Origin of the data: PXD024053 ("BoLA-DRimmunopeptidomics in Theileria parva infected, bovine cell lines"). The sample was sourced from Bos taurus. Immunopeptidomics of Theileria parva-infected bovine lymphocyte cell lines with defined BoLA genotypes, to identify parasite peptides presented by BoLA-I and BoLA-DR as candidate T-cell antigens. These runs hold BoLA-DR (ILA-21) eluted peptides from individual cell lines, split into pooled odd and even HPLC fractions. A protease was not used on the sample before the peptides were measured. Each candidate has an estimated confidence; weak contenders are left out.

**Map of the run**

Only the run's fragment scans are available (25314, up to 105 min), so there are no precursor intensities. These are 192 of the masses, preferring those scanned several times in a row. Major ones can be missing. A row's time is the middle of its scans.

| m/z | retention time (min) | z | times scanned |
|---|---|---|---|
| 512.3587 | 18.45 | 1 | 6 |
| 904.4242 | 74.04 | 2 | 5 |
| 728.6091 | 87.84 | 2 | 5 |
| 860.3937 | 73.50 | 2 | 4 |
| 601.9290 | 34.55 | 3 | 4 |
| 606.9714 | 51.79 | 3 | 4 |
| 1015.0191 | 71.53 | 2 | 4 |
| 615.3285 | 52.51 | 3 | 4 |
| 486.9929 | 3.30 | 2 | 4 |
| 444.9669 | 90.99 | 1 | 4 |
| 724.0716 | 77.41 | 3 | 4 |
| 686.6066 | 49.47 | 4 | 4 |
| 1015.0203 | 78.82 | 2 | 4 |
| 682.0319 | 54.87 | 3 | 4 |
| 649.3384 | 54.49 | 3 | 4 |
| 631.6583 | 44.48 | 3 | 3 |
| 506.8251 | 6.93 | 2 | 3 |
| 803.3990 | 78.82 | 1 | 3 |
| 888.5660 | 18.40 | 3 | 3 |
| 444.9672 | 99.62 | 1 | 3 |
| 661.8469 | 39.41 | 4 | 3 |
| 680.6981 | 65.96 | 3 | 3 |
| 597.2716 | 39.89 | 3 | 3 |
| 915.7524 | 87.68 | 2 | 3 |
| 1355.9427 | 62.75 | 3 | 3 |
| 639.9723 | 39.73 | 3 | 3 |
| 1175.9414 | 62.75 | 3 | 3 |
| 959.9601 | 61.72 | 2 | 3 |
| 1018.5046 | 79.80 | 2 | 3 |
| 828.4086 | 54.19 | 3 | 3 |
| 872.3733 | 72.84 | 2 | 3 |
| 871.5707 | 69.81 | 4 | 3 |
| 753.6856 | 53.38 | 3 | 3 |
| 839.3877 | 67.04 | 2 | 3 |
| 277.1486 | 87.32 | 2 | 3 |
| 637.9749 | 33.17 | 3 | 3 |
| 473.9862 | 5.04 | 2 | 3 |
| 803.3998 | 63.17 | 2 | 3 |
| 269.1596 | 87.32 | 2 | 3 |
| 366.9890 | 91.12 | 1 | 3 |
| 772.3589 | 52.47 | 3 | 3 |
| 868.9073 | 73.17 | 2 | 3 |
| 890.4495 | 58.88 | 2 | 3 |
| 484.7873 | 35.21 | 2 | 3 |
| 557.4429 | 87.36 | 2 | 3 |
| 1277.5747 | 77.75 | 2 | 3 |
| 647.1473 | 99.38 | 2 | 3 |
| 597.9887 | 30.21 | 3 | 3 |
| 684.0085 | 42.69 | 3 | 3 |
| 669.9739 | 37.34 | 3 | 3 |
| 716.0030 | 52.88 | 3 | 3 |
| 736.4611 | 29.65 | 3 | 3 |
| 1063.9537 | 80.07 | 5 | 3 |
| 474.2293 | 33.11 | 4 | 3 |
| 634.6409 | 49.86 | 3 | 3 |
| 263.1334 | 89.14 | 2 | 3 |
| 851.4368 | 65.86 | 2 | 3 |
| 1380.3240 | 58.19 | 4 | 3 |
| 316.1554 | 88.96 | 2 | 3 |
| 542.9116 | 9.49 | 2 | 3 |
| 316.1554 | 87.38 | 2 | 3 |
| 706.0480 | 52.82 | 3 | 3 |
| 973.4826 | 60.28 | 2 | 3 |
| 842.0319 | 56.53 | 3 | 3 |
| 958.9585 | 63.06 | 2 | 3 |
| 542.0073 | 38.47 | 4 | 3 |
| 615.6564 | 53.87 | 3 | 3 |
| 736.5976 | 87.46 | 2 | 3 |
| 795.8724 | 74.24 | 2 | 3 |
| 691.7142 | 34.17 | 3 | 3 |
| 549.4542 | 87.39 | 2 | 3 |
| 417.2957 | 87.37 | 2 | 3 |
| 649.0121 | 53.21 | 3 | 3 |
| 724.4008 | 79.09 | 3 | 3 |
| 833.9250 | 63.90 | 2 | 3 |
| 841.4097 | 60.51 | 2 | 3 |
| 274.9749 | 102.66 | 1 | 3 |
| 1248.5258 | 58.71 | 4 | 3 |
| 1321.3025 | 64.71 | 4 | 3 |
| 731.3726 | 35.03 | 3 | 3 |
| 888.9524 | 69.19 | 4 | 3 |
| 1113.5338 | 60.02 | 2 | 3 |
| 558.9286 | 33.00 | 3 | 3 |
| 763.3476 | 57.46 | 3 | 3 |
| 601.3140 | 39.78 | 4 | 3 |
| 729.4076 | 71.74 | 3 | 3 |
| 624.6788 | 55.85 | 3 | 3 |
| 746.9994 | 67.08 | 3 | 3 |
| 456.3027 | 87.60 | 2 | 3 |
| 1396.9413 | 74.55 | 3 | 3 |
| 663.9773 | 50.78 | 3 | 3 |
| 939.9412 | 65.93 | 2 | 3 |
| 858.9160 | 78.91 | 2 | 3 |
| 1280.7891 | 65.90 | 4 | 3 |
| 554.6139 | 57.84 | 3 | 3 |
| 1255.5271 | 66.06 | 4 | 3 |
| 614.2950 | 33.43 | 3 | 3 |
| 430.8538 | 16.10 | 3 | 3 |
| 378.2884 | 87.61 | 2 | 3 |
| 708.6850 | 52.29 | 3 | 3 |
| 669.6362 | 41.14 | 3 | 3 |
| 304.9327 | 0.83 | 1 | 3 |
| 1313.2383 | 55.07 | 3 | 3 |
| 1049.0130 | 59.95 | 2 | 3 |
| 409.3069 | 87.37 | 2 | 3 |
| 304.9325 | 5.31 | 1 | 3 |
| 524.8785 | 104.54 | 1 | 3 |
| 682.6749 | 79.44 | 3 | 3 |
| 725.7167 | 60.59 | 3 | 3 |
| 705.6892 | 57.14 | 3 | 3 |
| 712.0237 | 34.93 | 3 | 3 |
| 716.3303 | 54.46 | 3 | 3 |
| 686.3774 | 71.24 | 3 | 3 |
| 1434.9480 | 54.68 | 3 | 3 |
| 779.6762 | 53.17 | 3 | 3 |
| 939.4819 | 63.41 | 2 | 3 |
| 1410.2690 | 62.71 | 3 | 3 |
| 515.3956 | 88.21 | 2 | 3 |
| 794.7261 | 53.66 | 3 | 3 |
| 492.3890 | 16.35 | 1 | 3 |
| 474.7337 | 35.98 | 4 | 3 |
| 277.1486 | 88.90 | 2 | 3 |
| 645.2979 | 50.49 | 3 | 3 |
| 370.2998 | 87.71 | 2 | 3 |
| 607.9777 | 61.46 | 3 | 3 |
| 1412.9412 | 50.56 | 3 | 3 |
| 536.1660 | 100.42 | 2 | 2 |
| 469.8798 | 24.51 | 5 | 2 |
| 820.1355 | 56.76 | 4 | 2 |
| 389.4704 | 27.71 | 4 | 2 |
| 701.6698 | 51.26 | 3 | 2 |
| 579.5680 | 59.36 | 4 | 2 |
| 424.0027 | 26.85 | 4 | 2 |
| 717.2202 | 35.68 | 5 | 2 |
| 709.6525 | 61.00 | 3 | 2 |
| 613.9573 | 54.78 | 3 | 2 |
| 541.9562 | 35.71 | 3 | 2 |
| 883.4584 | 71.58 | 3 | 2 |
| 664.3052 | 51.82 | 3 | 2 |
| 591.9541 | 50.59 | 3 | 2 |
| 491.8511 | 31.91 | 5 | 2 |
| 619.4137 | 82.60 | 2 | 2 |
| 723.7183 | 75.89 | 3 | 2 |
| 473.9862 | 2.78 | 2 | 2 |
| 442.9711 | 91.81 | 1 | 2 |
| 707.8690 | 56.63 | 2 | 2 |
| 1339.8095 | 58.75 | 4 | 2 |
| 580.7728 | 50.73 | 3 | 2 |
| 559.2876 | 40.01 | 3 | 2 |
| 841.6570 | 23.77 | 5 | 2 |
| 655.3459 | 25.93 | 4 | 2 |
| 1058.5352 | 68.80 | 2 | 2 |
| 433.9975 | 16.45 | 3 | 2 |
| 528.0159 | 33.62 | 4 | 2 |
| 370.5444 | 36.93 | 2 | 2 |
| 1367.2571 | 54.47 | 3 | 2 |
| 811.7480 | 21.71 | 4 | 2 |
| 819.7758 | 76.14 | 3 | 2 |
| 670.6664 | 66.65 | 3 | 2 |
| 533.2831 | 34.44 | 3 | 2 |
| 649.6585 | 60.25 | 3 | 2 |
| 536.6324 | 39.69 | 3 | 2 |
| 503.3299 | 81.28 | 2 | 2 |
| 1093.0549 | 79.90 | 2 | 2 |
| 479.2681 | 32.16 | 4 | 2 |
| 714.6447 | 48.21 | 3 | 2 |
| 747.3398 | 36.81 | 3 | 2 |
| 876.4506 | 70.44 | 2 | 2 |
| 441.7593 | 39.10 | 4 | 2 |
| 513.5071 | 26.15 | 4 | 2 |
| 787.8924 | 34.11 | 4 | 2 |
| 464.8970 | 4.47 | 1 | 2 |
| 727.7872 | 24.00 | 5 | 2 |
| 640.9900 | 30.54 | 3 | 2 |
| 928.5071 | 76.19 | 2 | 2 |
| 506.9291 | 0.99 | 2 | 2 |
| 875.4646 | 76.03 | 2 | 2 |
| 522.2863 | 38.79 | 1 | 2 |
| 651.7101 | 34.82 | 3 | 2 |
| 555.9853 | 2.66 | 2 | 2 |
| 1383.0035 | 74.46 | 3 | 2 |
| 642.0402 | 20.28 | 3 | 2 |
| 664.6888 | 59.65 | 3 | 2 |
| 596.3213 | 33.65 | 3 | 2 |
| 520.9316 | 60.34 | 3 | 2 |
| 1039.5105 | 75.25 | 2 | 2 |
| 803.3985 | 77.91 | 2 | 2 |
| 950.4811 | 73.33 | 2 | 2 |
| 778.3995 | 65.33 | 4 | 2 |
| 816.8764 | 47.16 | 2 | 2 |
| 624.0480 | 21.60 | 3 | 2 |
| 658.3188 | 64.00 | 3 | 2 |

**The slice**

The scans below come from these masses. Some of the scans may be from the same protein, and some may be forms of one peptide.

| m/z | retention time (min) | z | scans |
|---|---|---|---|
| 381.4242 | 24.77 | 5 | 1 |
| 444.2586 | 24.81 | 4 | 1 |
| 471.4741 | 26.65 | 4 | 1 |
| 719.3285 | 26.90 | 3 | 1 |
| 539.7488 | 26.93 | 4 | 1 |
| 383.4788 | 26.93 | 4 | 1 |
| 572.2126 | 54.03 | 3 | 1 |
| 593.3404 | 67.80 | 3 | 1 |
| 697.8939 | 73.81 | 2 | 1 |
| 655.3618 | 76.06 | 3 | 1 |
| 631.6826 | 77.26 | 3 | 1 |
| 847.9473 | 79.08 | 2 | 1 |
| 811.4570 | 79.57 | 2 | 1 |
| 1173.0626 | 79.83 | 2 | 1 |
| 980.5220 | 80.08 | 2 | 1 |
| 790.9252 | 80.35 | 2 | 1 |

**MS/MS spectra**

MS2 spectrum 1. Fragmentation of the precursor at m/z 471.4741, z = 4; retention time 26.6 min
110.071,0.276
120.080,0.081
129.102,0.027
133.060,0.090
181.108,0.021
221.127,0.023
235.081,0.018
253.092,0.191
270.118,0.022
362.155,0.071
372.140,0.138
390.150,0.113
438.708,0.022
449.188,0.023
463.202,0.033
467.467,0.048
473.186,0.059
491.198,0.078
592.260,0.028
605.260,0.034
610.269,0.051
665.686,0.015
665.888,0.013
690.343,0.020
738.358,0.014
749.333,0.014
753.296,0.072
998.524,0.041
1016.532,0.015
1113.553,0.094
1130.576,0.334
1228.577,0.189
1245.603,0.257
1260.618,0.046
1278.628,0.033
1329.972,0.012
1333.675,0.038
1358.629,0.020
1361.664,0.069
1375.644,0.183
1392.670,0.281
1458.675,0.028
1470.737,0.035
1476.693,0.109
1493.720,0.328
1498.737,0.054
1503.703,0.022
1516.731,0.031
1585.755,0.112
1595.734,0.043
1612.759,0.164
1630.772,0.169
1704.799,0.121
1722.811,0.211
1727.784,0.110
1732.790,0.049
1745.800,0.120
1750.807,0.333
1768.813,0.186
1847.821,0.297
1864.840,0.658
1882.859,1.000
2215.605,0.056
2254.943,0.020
What each peak is: 133.060: y1 | 270.118: y2 | 1130.576: y9 | 1245.603: y10 | 1392.670: y11 | 1493.720: y12 | 1630.772: y13 | 1745.800: y14 | 253.092: b2 | 390.150: b3 | 491.198: b4 | 753.296: b6 | 1750.807: b14 | 1113.553: y9-17 | 1228.577: y10-17 | 1375.644: y11-17 | 1476.693: y12-17 | 738.358: y12-18^2 | 1612.759: y13-18 | 1727.784: y14-18 | 235.081: b2-18 | 372.140: b3-18 | 473.186: b4-18 | 749.333: b12-17^2 | 1595.734: b13-18 | 1732.790: b14-18 | 362.155: a3 | 463.202: a4 | 1722.811: a14 | 1882.859: precursor | 110.071: Imm-H | 120.080: Imm-F
Top candidate: HDHTFDFSRTRNVHN
Reliability: almost certain
Could also be: nothing close
Source protein: Leucine-rich repeats and immunoglobulin-like domains protein 2 (LRIG2, E1BIT3)

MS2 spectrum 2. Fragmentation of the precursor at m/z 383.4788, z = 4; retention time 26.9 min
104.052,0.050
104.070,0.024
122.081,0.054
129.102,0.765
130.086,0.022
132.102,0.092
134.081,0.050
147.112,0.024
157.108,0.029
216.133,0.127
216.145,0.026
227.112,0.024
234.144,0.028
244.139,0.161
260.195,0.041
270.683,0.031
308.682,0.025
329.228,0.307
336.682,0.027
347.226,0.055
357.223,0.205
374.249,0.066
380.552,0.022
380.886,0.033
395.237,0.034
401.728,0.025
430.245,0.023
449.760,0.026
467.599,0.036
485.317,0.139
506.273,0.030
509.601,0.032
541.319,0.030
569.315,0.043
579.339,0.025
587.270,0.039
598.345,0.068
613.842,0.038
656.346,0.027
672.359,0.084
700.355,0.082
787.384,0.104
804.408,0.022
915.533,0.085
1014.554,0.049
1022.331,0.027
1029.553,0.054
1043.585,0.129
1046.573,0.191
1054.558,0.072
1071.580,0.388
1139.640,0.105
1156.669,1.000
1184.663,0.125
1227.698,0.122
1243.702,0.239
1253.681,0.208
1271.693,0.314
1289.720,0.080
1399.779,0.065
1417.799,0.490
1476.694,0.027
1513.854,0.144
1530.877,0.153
What each peak is: 132.102: y1 | 260.195: y2 | 347.226: y3 | 915.533: y8 | 1046.573: y9 | 244.139: b2 | 357.223: b3 | 485.317: b4 | 308.682: b5^2 | 1014.554: b8 | 1071.580: b9 | 1184.663: b10 | 1271.693: b11 | 1399.779: b12 | 449.760: y8-17^2 | 1029.553: y9-17 | 227.112: b2-17 | 598.345: b5-18 | 1054.558: b9-17 | 1253.681: b11-18 | 216.145: a2 | 329.228: a3 | 1043.585: a9 | 1156.669: a10 | 1243.702: a11 | 1530.877: precursor | 216.133: int(SK) | 104.052: Imm-M
Top candidate: RSLKMQRNGISKL
Reliability: almost certain
Could also be: nothing close
Source protein: Leucine-rich repeats and immunoglobulin-like domains protein 2 (LRIG2, E1BIT3)

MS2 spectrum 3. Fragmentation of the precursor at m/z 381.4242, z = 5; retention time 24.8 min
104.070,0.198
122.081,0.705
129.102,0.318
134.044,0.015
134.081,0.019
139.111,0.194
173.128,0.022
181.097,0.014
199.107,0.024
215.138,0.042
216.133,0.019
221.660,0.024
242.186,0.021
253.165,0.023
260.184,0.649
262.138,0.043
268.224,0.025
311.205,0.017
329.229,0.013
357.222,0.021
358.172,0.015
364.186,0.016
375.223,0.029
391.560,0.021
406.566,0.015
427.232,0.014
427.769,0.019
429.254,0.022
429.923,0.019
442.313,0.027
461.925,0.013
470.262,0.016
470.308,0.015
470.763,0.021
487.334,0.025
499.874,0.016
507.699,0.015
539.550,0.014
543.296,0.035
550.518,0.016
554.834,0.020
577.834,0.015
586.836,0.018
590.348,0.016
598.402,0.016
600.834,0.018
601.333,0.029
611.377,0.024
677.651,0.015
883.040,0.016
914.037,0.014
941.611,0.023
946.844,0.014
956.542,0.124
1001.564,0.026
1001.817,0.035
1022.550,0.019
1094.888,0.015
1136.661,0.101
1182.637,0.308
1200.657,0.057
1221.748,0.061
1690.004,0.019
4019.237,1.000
What each peak is: 134.044: y1 | 262.138: y2 | 375.223: y3 | 590.348: y5 | 357.222: b3 | 470.308: b4 | 598.402: b5 | 1200.657: b10 | 600.834: b10^2 | 253.165: b2-17 | 1136.661: b10-64 | 329.229: a3 | 442.313: a4
Top candidate: LRSLKM[+15.9949]QRNGISKLKD
Reliability: highly likely
Could also be: nothing close
Source protein: Leucine-rich repeats and immunoglobulin-like domains protein 2 (LRIG2, E1BIT3)

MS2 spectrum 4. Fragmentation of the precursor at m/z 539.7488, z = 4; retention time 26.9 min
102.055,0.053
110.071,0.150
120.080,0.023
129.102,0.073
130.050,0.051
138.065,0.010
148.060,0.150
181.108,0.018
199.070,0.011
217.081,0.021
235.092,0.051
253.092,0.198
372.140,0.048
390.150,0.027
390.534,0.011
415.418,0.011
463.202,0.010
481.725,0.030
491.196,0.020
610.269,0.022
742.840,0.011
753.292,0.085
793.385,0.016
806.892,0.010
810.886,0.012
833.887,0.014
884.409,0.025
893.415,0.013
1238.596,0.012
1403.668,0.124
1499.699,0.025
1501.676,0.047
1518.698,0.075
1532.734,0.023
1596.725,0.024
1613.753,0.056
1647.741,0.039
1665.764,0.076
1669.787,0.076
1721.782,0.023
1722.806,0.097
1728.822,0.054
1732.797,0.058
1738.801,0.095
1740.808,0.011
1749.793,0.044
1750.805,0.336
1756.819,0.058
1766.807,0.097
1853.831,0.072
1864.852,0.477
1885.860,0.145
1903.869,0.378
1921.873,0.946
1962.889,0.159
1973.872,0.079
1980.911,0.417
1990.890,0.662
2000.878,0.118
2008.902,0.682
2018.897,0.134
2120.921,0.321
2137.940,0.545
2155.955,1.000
Against scan 1, this peptide measures about 273.10 Da heavier. The peaks in common include that scan's b2, b3, b4, b6 and b14. Shifted by that mass: scan 1's y9 to 1403.668 (y12 here), y10 to 1518.698 (y13 here), y11 to 1665.764 (y14 here), y12 to 1766.807 (y15 here), y13 to 1903.869 (y16 here).
What each peak is: 148.060: y1 | 235.092: y2 | 1403.668: y12 | 1518.698: y13 | 1665.764: y14 | 1766.807: y15 | 1903.869: y16 | 2018.897: y17 | 253.092: b2 | 390.150: b3 | 491.196: b4 | 753.292: b6 | 1613.753: b13 | 1750.805: b14 | 1864.852: b15 | 1921.873: b16 | 2008.902: b17 | 130.050: y1-18 | 217.081: y2-18 | 1238.596: y11-18 | 1501.676: y13-17 | 1647.741: y14-18 | 1749.793: y15-17 | 1885.860: y16-18 | 2000.878: y17-18 | 372.140: b3-18 | 1596.725: b13-17 | 1732.797: b14-18 | 1990.890: b17-18 | 463.202: a4 | 1722.806: a14 | 1980.911: a17 | 2155.955: precursor | 102.055: Imm-E | 110.071: Imm-H | 120.080: Imm-F
Top candidate: HDHTFDFSRTRNVHNGSE
Reliability: almost certain
Could also be: nothing close
Source protein: Leucine-rich repeats and immunoglobulin-like domains protein 2 (LRIG2, E1BIT3)

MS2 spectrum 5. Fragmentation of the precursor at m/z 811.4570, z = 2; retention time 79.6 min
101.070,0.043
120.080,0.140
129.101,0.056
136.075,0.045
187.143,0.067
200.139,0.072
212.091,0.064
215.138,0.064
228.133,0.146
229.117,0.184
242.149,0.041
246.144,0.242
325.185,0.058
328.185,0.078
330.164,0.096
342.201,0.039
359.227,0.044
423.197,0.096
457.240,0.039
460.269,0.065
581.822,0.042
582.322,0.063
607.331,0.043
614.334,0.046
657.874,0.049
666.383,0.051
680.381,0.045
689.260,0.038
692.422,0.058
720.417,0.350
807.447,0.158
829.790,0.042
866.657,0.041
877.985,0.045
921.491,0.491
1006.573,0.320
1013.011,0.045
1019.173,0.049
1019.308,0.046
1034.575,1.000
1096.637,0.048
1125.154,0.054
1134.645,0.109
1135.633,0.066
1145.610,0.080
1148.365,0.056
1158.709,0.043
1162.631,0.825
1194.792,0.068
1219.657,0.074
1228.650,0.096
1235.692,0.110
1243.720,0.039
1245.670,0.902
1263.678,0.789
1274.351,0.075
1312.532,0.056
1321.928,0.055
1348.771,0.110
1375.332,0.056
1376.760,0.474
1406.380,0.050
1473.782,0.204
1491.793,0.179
What each peak is: 246.144: y2 | 359.227: y3 | 460.269: b4 | 607.331: b5 | 720.417: b6 | 807.447: b7 | 921.491: b8 | 1034.575: b9 | 1162.631: b10 | 581.822: b10^2 | 1263.678: b11 | 1376.760: b12 | 228.133: y2-18 | 229.117: y2-17 | 342.201: y3-17 | 1145.610: b10-17 | 1245.670: b11-18 | 1473.782: b13-17 | 129.101: a2 | 692.422: a6 | 1006.573: a9 | 1348.771: a12 | 187.143: int(TL-28) | 215.138: int(TL) | 242.149: int(LQ) | 457.240: int(NLQT) | 101.070: Imm-Q | 120.080: Imm-F
Top candidate: GVFRFLSNLQTLNL
Reliability: almost certain
Could also be: nothing close
Source protein: Leucine-rich repeats and immunoglobulin-like domains protein 2 (LRIG2, E1BIT3)

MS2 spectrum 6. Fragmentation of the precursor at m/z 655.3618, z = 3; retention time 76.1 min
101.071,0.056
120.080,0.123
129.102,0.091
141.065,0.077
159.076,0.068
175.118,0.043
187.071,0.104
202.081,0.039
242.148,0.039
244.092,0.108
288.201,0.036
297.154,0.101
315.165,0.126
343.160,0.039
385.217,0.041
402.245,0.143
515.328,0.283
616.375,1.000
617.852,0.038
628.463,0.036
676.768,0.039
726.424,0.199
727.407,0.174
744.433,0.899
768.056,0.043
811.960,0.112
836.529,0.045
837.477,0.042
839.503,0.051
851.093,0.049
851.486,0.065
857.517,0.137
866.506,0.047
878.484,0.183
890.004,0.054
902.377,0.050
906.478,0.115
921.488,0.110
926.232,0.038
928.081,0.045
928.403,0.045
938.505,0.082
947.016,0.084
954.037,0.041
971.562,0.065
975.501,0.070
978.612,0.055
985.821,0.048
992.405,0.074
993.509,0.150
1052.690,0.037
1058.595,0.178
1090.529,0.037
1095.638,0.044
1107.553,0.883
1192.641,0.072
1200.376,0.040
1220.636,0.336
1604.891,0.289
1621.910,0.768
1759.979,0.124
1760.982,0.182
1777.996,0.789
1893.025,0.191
What each peak is: 175.118: y1 | 288.201: y2 | 402.245: y3 | 515.328: y4 | 616.375: y5 | 744.433: y6 | 857.517: y7 | 971.562: y8 | 1058.595: y9 | 1621.910: y13 | 1777.996: y15 | 1893.025: y16 | 947.016: y16^2 | 187.071: b2 | 244.092: b3 | 343.160: b4 | 906.478: b8 | 993.509: b9 | 1107.553: b10 | 1220.636: b11 | 385.217: y3-17 | 726.424: y6-18 | 727.407: y6-17 | 839.503: y7-18 | 1604.891: y13-17 | 1759.979: y15-18 | 1760.982: y15-17 | 938.505: y16-17^2 | 975.501: b9-18 | 1090.529: b10-17 | 159.076: a2 | 315.165: a4 | 878.484: a8 | 1192.641: a11 | 202.081: int(SN) | 242.148: int(LQ) | 101.071: Imm-Q | 120.080: Imm-F
Top candidate: ADGVFRFLSNLQTLNLR
Reliability: almost certain
Could also be: nothing close
Source protein: Leucine-rich repeats and immunoglobulin-like domains protein 2 (LRIG2, E1BIT3)

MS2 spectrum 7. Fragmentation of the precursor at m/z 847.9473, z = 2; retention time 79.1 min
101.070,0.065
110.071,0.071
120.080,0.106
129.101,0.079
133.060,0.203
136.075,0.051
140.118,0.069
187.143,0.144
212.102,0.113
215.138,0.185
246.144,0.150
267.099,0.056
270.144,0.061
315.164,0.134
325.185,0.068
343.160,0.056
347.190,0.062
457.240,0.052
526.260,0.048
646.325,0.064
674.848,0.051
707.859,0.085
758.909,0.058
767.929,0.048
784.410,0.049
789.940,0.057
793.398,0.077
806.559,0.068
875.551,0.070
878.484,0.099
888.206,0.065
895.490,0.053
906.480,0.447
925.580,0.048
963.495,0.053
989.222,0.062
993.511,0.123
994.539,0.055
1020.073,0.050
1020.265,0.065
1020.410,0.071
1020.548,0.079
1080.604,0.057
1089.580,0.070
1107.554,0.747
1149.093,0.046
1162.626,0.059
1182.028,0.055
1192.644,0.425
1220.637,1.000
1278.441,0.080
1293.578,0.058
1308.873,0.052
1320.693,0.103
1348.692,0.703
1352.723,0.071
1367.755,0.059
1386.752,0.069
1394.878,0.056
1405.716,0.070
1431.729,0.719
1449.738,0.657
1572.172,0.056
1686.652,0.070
Relative to scan 6, this peptide measures about 269.18 Da lighter. Recurring here: that scan's b4, b8, b9, b10 and b11. Shifted by that mass: scan 6's y3 to 133.060 (y1 here), y4 to 246.144 (y2 here), y5 to 347.190 (y3 here), y13 to 1352.723 (y11 here).
What each peak is: 133.060: y1 | 246.144: y2 | 347.190: y3 | 1352.723: y11 | 343.160: b4 | 646.325: b6 | 793.398: b7 | 906.480: b8 | 993.511: b9 | 1107.554: b10 | 1220.637: b11 | 1348.692: b12 | 674.848: b12^2 | 1449.738: b13 | 457.240: y4-18 | 1431.729: b13-18 | 315.164: a4 | 878.484: a8 | 1192.644: a11 | 1320.693: a12 | 187.143: int(TL-28) | 215.138: int(TL) | 101.070: Imm-Q | 120.080: Imm-F
Top candidate: ADGVFRFLSNLQTLN
Reliability: almost certain
Could also be: nothing close
Source protein: Leucine-rich repeats and immunoglobulin-like domains protein 2 (LRIG2, E1BIT3)

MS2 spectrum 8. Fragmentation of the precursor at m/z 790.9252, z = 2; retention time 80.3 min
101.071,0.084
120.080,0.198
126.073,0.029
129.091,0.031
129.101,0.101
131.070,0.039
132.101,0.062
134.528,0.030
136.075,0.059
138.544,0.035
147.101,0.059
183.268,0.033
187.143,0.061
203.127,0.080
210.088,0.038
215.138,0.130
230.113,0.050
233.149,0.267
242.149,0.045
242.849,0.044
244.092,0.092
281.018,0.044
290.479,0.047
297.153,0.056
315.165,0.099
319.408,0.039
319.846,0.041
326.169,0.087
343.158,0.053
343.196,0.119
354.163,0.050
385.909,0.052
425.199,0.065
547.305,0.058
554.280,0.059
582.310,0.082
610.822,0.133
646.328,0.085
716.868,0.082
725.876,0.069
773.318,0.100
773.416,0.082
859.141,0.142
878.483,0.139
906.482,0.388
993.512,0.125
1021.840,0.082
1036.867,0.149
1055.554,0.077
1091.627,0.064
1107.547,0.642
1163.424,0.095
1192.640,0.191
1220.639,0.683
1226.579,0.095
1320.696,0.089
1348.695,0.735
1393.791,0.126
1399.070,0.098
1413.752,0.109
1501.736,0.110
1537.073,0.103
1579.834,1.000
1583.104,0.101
Against scan 7, this peptide measures about 114.04 Da lighter. Recurring here: that scan's b4, b6, b8, b9, b10, b11 and b12. Shifted by that mass: scan 7's y2 to 132.101 (y1 here), y3 to 233.149 (y2 here).
What each peak is: 132.101: y1 | 233.149: y2 | 244.092: b3 | 343.158: b4 | 646.328: b6 | 906.482: b8 | 993.512: b9 | 1107.547: b10 | 554.280: b10^2 | 1220.639: b11 | 610.822: b11^2 | 1348.695: b12 | 215.138: y2-18 | 343.196: y3-18 | 716.868: b13-17^2 | 315.165: a4 | 878.483: a8 | 1192.640: a11 | 1320.696: a12 | 230.113: int(QT) | 242.149: int(LQ) | 101.071: Imm-Q | 120.080: Imm-F
Top candidate: ADGVFRFLSNLQTL
Reliability: almost certain
Could also be: nothing close
Source protein: Leucine-rich repeats and immunoglobulin-like domains protein 2 (LRIG2, E1BIT3)

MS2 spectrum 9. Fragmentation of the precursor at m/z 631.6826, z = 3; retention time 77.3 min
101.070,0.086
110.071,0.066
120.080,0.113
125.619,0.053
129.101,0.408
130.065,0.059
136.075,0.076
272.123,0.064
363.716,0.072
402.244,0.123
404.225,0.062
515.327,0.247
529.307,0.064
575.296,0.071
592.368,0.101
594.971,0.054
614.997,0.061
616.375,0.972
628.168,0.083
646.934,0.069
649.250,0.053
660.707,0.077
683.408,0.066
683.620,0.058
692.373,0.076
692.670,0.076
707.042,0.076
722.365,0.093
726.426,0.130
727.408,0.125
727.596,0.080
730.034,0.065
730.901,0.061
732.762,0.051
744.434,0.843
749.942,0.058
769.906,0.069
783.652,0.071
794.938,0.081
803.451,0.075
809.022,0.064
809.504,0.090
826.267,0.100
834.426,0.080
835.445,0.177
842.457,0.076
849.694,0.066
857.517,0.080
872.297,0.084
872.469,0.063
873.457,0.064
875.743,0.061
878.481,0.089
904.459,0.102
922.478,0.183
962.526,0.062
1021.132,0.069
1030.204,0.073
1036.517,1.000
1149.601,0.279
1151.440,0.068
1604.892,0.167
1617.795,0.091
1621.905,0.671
Compared with scan 6, the neutral mass is about 71.04 Da lighter. Shared peaks include that scan's y3, y4, y5, y6, y7 and y13. Shifted by that mass: scan 6's b4 to 272.123 (b3 here), b8 to 835.445 (b7 here), b9 to 922.478 (b8 here), b10 to 1036.517 (b9 here), b11 to 1149.601 (b10 here).
What each peak is: 402.244: y3 | 515.327: y4 | 616.375: y5 | 744.434: y6 | 857.517: y7 | 1621.905: y13 | 272.123: b3 | 575.296: b5 | 722.365: b6 | 835.445: b7 | 922.478: b8 | 1036.517: b9 | 1149.601: b10 | 726.426: y6-18 | 727.408: y6-17 | 363.716: y6-18^2 | 1604.892: y13-17 | 904.459: b8-18 | 101.070: Imm-Q | 120.080: Imm-F
Top candidate: DGVFRFLSNLQTLNLR
Reliability: almost certain
Could also be: nothing close
Source protein: Leucine-rich repeats and immunoglobulin-like domains protein 2 (LRIG2, E1BIT3)

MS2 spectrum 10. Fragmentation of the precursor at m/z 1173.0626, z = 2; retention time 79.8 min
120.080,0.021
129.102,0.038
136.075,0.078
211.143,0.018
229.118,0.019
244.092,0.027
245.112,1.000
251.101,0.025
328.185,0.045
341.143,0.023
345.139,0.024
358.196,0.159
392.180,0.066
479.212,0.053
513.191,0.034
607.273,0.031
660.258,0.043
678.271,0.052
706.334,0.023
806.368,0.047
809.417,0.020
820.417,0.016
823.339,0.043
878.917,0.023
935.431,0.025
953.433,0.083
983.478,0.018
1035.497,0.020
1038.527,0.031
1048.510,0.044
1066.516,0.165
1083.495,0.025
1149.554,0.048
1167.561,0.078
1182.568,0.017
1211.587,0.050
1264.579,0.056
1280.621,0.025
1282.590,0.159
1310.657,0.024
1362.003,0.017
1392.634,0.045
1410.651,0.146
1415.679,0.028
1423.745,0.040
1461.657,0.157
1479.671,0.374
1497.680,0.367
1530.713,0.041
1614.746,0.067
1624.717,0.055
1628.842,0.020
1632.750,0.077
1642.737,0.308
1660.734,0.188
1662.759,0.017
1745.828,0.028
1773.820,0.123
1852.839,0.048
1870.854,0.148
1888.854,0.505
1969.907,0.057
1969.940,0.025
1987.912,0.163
What each peak is: 245.112: y2 | 358.196: y3 | 678.271: b6 | 806.368: b7 | 953.433: b8 | 1066.516: b9 | 1167.561: b10 | 1282.590: b11 | 1410.651: b12 | 1497.680: b13 | 1660.734: b14 | 1773.820: b15 | 1888.854: b16 | 1987.912: b17 | 1969.940: y17-17 | 341.143: b3-18 | 513.191: b5-18 | 660.258: b6-18 | 935.431: b8-18 | 1048.510: b9-18 | 1149.554: b10-18 | 1264.579: b11-18 | 1392.634: b12-18 | 1479.671: b13-18 | 1642.737: b14-18 | 1870.854: b16-18 | 1969.907: b17-18 | 1038.527: a9 | 1632.750: a14 | 1745.828: a15 | 211.143: int(LP) | 229.118: int(ID) | 244.092: int(QD) | 251.101: int(SY) | 328.185: int(IDV) | 345.139: int(TQD) | 392.180: int(YID) | 479.212: int(SYID) | 120.080: Imm-F | 136.075: Imm-Y
Top candidate: ETQDGFKFLTDQSYIDVLPE
Reliability: almost certain
Could also be: nothing close
Source protein: Hepatocyte growth factor receptor (MET, Q769I5)

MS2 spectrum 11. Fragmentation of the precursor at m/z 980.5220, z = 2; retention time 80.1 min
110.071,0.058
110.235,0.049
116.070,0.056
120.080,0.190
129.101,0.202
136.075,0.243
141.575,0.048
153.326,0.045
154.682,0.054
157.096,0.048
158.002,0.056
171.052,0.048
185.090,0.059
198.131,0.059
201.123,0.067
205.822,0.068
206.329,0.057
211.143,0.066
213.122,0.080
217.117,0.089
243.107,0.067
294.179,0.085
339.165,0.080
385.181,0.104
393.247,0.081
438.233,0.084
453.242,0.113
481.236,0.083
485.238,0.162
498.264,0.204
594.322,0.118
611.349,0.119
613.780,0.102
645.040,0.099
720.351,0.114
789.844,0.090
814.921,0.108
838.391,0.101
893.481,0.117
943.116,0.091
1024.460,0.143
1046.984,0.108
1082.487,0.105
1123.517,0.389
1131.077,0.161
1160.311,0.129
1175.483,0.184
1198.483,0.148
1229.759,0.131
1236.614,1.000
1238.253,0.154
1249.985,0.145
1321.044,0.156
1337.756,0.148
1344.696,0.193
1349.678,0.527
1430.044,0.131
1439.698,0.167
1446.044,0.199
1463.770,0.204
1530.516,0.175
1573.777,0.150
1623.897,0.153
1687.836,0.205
What each peak is: 438.233: y4 | 838.391: y8 | 1024.460: y10 | 1123.517: y11 | 1236.614: y12 | 1349.678: y13 | 385.181: b4 | 498.264: b5 | 611.349: b6 | 481.236: b5-17 | 594.322: b6-17 | 136.075: Imm-Y
Top candidate: AANQLLIIVDAGLDDAGKY
Reliability: highly likely
Could also be: nothing close
Source protein: Leucine-rich repeats and immunoglobulin-like domains protein 2 (LRIG2, E1BIT3)

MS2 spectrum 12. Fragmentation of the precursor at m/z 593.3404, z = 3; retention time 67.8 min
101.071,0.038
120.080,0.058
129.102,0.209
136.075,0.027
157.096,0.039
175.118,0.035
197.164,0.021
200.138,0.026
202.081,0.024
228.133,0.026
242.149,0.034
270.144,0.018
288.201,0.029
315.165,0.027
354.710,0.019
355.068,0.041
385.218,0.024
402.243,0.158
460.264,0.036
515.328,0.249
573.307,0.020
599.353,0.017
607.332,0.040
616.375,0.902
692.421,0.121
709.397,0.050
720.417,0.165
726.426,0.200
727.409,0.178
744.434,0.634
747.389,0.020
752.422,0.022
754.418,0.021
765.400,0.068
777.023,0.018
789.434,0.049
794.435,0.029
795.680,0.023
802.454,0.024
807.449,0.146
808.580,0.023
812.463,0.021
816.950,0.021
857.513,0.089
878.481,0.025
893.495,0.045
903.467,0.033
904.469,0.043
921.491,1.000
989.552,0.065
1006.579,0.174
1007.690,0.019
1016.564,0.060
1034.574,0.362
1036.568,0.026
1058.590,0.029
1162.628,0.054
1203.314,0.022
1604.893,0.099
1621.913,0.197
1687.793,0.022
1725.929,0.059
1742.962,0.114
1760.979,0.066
Compared with scan 9, this peptide measures about 115.03 Da lighter. Shared peaks include that scan's y3, y4, y5, y6, y7 and y13. Shifted by that mass: scan 9's b3 to 157.096 (b2 here), b5 to 460.264 (b4 here), b6 to 607.332 (b5 here), b7 to 720.417 (b6 here), b8 to 807.449 (b7 here).
What each peak is: 175.118: y1 | 288.201: y2 | 402.243: y3 | 515.328: y4 | 616.375: y5 | 744.434: y6 | 857.513: y7 | 1058.590: y9 | 1621.913: y13 | 157.096: b2 | 460.264: b4 | 607.332: b5 | 720.417: b6 | 807.449: b7 | 921.491: b8 | 1034.574: b9 | 1162.628: b10 | 802.454: b14^2 | 385.218: y3-17 | 599.353: y5-17 | 726.426: y6-18 | 727.409: y6-17 | 1604.893: y13-17 | 789.434: b7-18 | 904.469: b8-17 | 1016.564: b9-18 | 573.307: b10-17^2 | 129.102: a2 | 692.421: a6 | 893.495: a8 | 1006.579: a9 | 200.138: int(NL-28) | 202.081: int(SN) | 228.133: int(NL) | 242.149: int(LQ) | 315.165: int(LSN) | 101.071: Imm-Q | 120.080: Imm-F
Top candidate: GVFRFLSNLQTLNLR
Reliability: almost certain
Could also be: nothing close
Source protein: Leucine-rich repeats and immunoglobulin-like domains protein 2 (LRIG2, E1BIT3)

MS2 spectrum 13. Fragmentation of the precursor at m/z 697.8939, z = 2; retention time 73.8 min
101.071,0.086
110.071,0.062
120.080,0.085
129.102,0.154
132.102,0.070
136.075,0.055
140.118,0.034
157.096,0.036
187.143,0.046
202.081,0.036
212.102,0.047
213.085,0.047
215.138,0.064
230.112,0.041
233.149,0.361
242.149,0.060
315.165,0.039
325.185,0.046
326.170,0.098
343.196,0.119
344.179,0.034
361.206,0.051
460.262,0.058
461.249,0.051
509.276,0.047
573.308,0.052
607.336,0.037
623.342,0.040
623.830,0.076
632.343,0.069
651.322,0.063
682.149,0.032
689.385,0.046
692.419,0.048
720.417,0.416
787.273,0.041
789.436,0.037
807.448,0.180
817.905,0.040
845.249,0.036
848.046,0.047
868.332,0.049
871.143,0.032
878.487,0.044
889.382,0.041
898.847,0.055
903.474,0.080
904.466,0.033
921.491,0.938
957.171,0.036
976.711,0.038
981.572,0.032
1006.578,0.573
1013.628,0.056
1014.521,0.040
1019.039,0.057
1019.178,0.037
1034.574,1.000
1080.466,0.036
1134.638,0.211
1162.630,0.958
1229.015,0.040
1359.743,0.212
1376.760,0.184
Compared with scan 8, the neutral mass is about 186.06 Da lighter. Shared peaks include that scan's y1 and y2. Shifted by that mass: that scan's b4 to 157.096 (b2 here), b6 to 460.262 (b4 here), b8 to 720.417 (b6 here), b9 to 807.448 (b7 here), b10 to 921.491 (b8 here).
What each peak is: 132.102: y1 | 233.149: y2 | 361.206: y3 | 157.096: b2 | 460.262: b4 | 607.336: b5 | 720.417: b6 | 807.448: b7 | 921.491: b8 | 461.249: b8^2 | 1034.574: b9 | 1162.630: b10 | 632.343: b11^2 | 215.138: y2-18 | 343.196: y3-18 | 344.179: y3-17 | 789.436: b7-18 | 903.474: b8-18 | 904.466: b8-17 | 509.276: b9-17^2 | 573.308: b10-17^2 | 623.342: b11-18^2 | 623.830: b11-17^2 | 129.102: a2 | 692.419: a6 | 1006.578: a9 | 1134.638: a10 | 202.081: int(SN) | 212.102: int(QT-18) | 230.112: int(QT) | 242.149: int(LQ) | 315.165: int(LSN) | 101.071: Imm-Q | 120.080: Imm-F
Top candidate: GVFRFLSNLQTL
Reliability: almost certain
Could also be: nothing close
Source protein: Leucine-rich repeats and immunoglobulin-like domains protein 2 (LRIG2, E1BIT3)

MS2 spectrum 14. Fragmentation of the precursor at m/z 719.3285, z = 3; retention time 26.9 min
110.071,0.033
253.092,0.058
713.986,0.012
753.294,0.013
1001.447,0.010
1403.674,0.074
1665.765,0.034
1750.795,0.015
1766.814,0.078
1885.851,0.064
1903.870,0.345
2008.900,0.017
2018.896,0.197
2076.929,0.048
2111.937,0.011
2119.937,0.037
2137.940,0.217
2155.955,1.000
The same neutral mass as scan 4, at another charge and at about the same time. Shared peaks include scan 4's b6, b14, b17, y12, y14, y15, y16 and y17.
What each peak is: 1403.674: y12 | 1665.765: y14 | 1766.814: y15 | 1903.870: y16 | 2018.896: y17 | 253.092: b2 | 753.294: b6 | 1750.795: b14 | 2008.900: b17 | 1885.851: y16-18 | 1001.447: y17-17^2 | 2155.955: precursor | 110.071: Imm-H
Top candidate: HDHTFDFSRTRNVHNGSE
Reliability: highly likely
Could also be: nothing close
Source protein: Leucine-rich repeats and immunoglobulin-like domains protein 2 (LRIG2, E1BIT3)

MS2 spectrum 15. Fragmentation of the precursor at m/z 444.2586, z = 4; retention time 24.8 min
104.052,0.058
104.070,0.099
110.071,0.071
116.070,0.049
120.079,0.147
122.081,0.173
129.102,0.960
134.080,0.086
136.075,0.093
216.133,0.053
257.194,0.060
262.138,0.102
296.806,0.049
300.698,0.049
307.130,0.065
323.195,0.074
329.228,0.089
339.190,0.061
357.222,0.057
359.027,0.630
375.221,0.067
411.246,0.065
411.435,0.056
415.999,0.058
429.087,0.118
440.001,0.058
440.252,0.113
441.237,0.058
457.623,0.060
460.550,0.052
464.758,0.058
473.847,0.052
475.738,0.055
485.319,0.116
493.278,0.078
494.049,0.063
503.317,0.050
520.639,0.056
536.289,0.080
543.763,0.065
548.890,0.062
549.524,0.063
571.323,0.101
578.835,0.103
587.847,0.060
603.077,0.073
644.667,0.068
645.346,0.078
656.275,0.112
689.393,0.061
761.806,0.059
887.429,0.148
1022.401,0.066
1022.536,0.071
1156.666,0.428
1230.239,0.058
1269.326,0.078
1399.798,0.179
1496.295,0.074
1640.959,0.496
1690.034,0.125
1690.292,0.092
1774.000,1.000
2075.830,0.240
Relative to scan 2, the neutral mass is about 243.12 Da heavier. Shared peaks include scan 2's b3, b4 and b12. Shifted by that mass: scan 2's y1 to 375.221 (y3 here), y2 to 503.317 (y4 here).
What each peak is: 262.138: y2 | 375.221: y3 | 503.317: y4 | 645.346: y11^2 | 357.222: b3 | 485.319: b4 | 536.289: b9^2 | 1399.798: b12 | 1640.959: b14 | 571.323: y10-17^2 | 329.228: a3 | 440.001: precursor-17^4 | 1774.000: precursor | 104.052: Imm-M | 440.252: precursor-17^4 M+1
Top candidate: RSLKMQRNGISKLKD
Reliability: almost certain
Could also be: nothing close
Source protein: Leucine-rich repeats and immunoglobulin-like domains protein 2 (LRIG2, E1BIT3)

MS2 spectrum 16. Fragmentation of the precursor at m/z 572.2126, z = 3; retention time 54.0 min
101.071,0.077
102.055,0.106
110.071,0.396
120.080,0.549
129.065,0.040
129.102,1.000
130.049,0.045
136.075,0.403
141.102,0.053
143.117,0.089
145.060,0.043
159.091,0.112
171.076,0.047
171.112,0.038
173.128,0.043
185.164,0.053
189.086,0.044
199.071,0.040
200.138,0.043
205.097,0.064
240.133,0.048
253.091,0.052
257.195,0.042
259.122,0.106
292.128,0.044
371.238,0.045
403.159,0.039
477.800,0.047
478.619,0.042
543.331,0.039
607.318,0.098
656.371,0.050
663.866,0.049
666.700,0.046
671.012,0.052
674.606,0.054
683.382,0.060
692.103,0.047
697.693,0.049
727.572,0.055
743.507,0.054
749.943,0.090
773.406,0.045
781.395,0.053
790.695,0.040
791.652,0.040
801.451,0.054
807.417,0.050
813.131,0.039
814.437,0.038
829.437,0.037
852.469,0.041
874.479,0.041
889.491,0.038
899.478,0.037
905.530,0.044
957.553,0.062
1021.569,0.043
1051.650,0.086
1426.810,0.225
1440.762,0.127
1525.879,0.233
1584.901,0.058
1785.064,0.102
What each peak is: -
Top candidate: unidentified

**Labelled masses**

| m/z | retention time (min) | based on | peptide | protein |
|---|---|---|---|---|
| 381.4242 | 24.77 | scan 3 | LRSLKM[+15.9949]QRNGISKLKD | LRIG2 |
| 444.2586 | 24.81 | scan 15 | RSLKMQRNGISKLKD | LRIG2 |
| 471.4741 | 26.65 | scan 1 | HDHTFDFSRTRNVHN | LRIG2 |
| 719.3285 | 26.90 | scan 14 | HDHTFDFSRTRNVHNGSE | LRIG2 |
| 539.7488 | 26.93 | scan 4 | HDHTFDFSRTRNVHNGSE | LRIG2 |
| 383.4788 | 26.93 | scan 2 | RSLKMQRNGISKL | LRIG2 |
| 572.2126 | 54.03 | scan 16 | no label | - |
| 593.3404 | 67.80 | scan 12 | GVFRFLSNLQTLNLR | LRIG2 |
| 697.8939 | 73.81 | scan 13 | GVFRFLSNLQTL | LRIG2 |
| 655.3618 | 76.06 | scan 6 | ADGVFRFLSNLQTLNLR | LRIG2 |
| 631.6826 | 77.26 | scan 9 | DGVFRFLSNLQTLNLR | LRIG2 |
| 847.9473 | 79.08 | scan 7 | ADGVFRFLSNLQTLN | LRIG2 |
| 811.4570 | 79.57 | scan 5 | GVFRFLSNLQTLNL | LRIG2 |
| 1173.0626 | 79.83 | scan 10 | ETQDGFKFLTDQSYIDVLPE | MET |
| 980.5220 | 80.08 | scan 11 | AANQLLIIVDAGLDDAGKY | LRIG2 |
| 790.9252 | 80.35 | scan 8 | ADGVFRFLSNLQTL | LRIG2 |

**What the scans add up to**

- Scans 1, 2, 3, 4, 5, 6, 7, 8, 9, 11, 12, 13, 14 and 15: 13 peptides of Leucine-rich repeats and immunoglobulin-like domains protein 2 (LRIG2, E1BIT3). These scans cover residues 253-268, 363-379, 758-776 and 1058-1075 of its 1077 residues.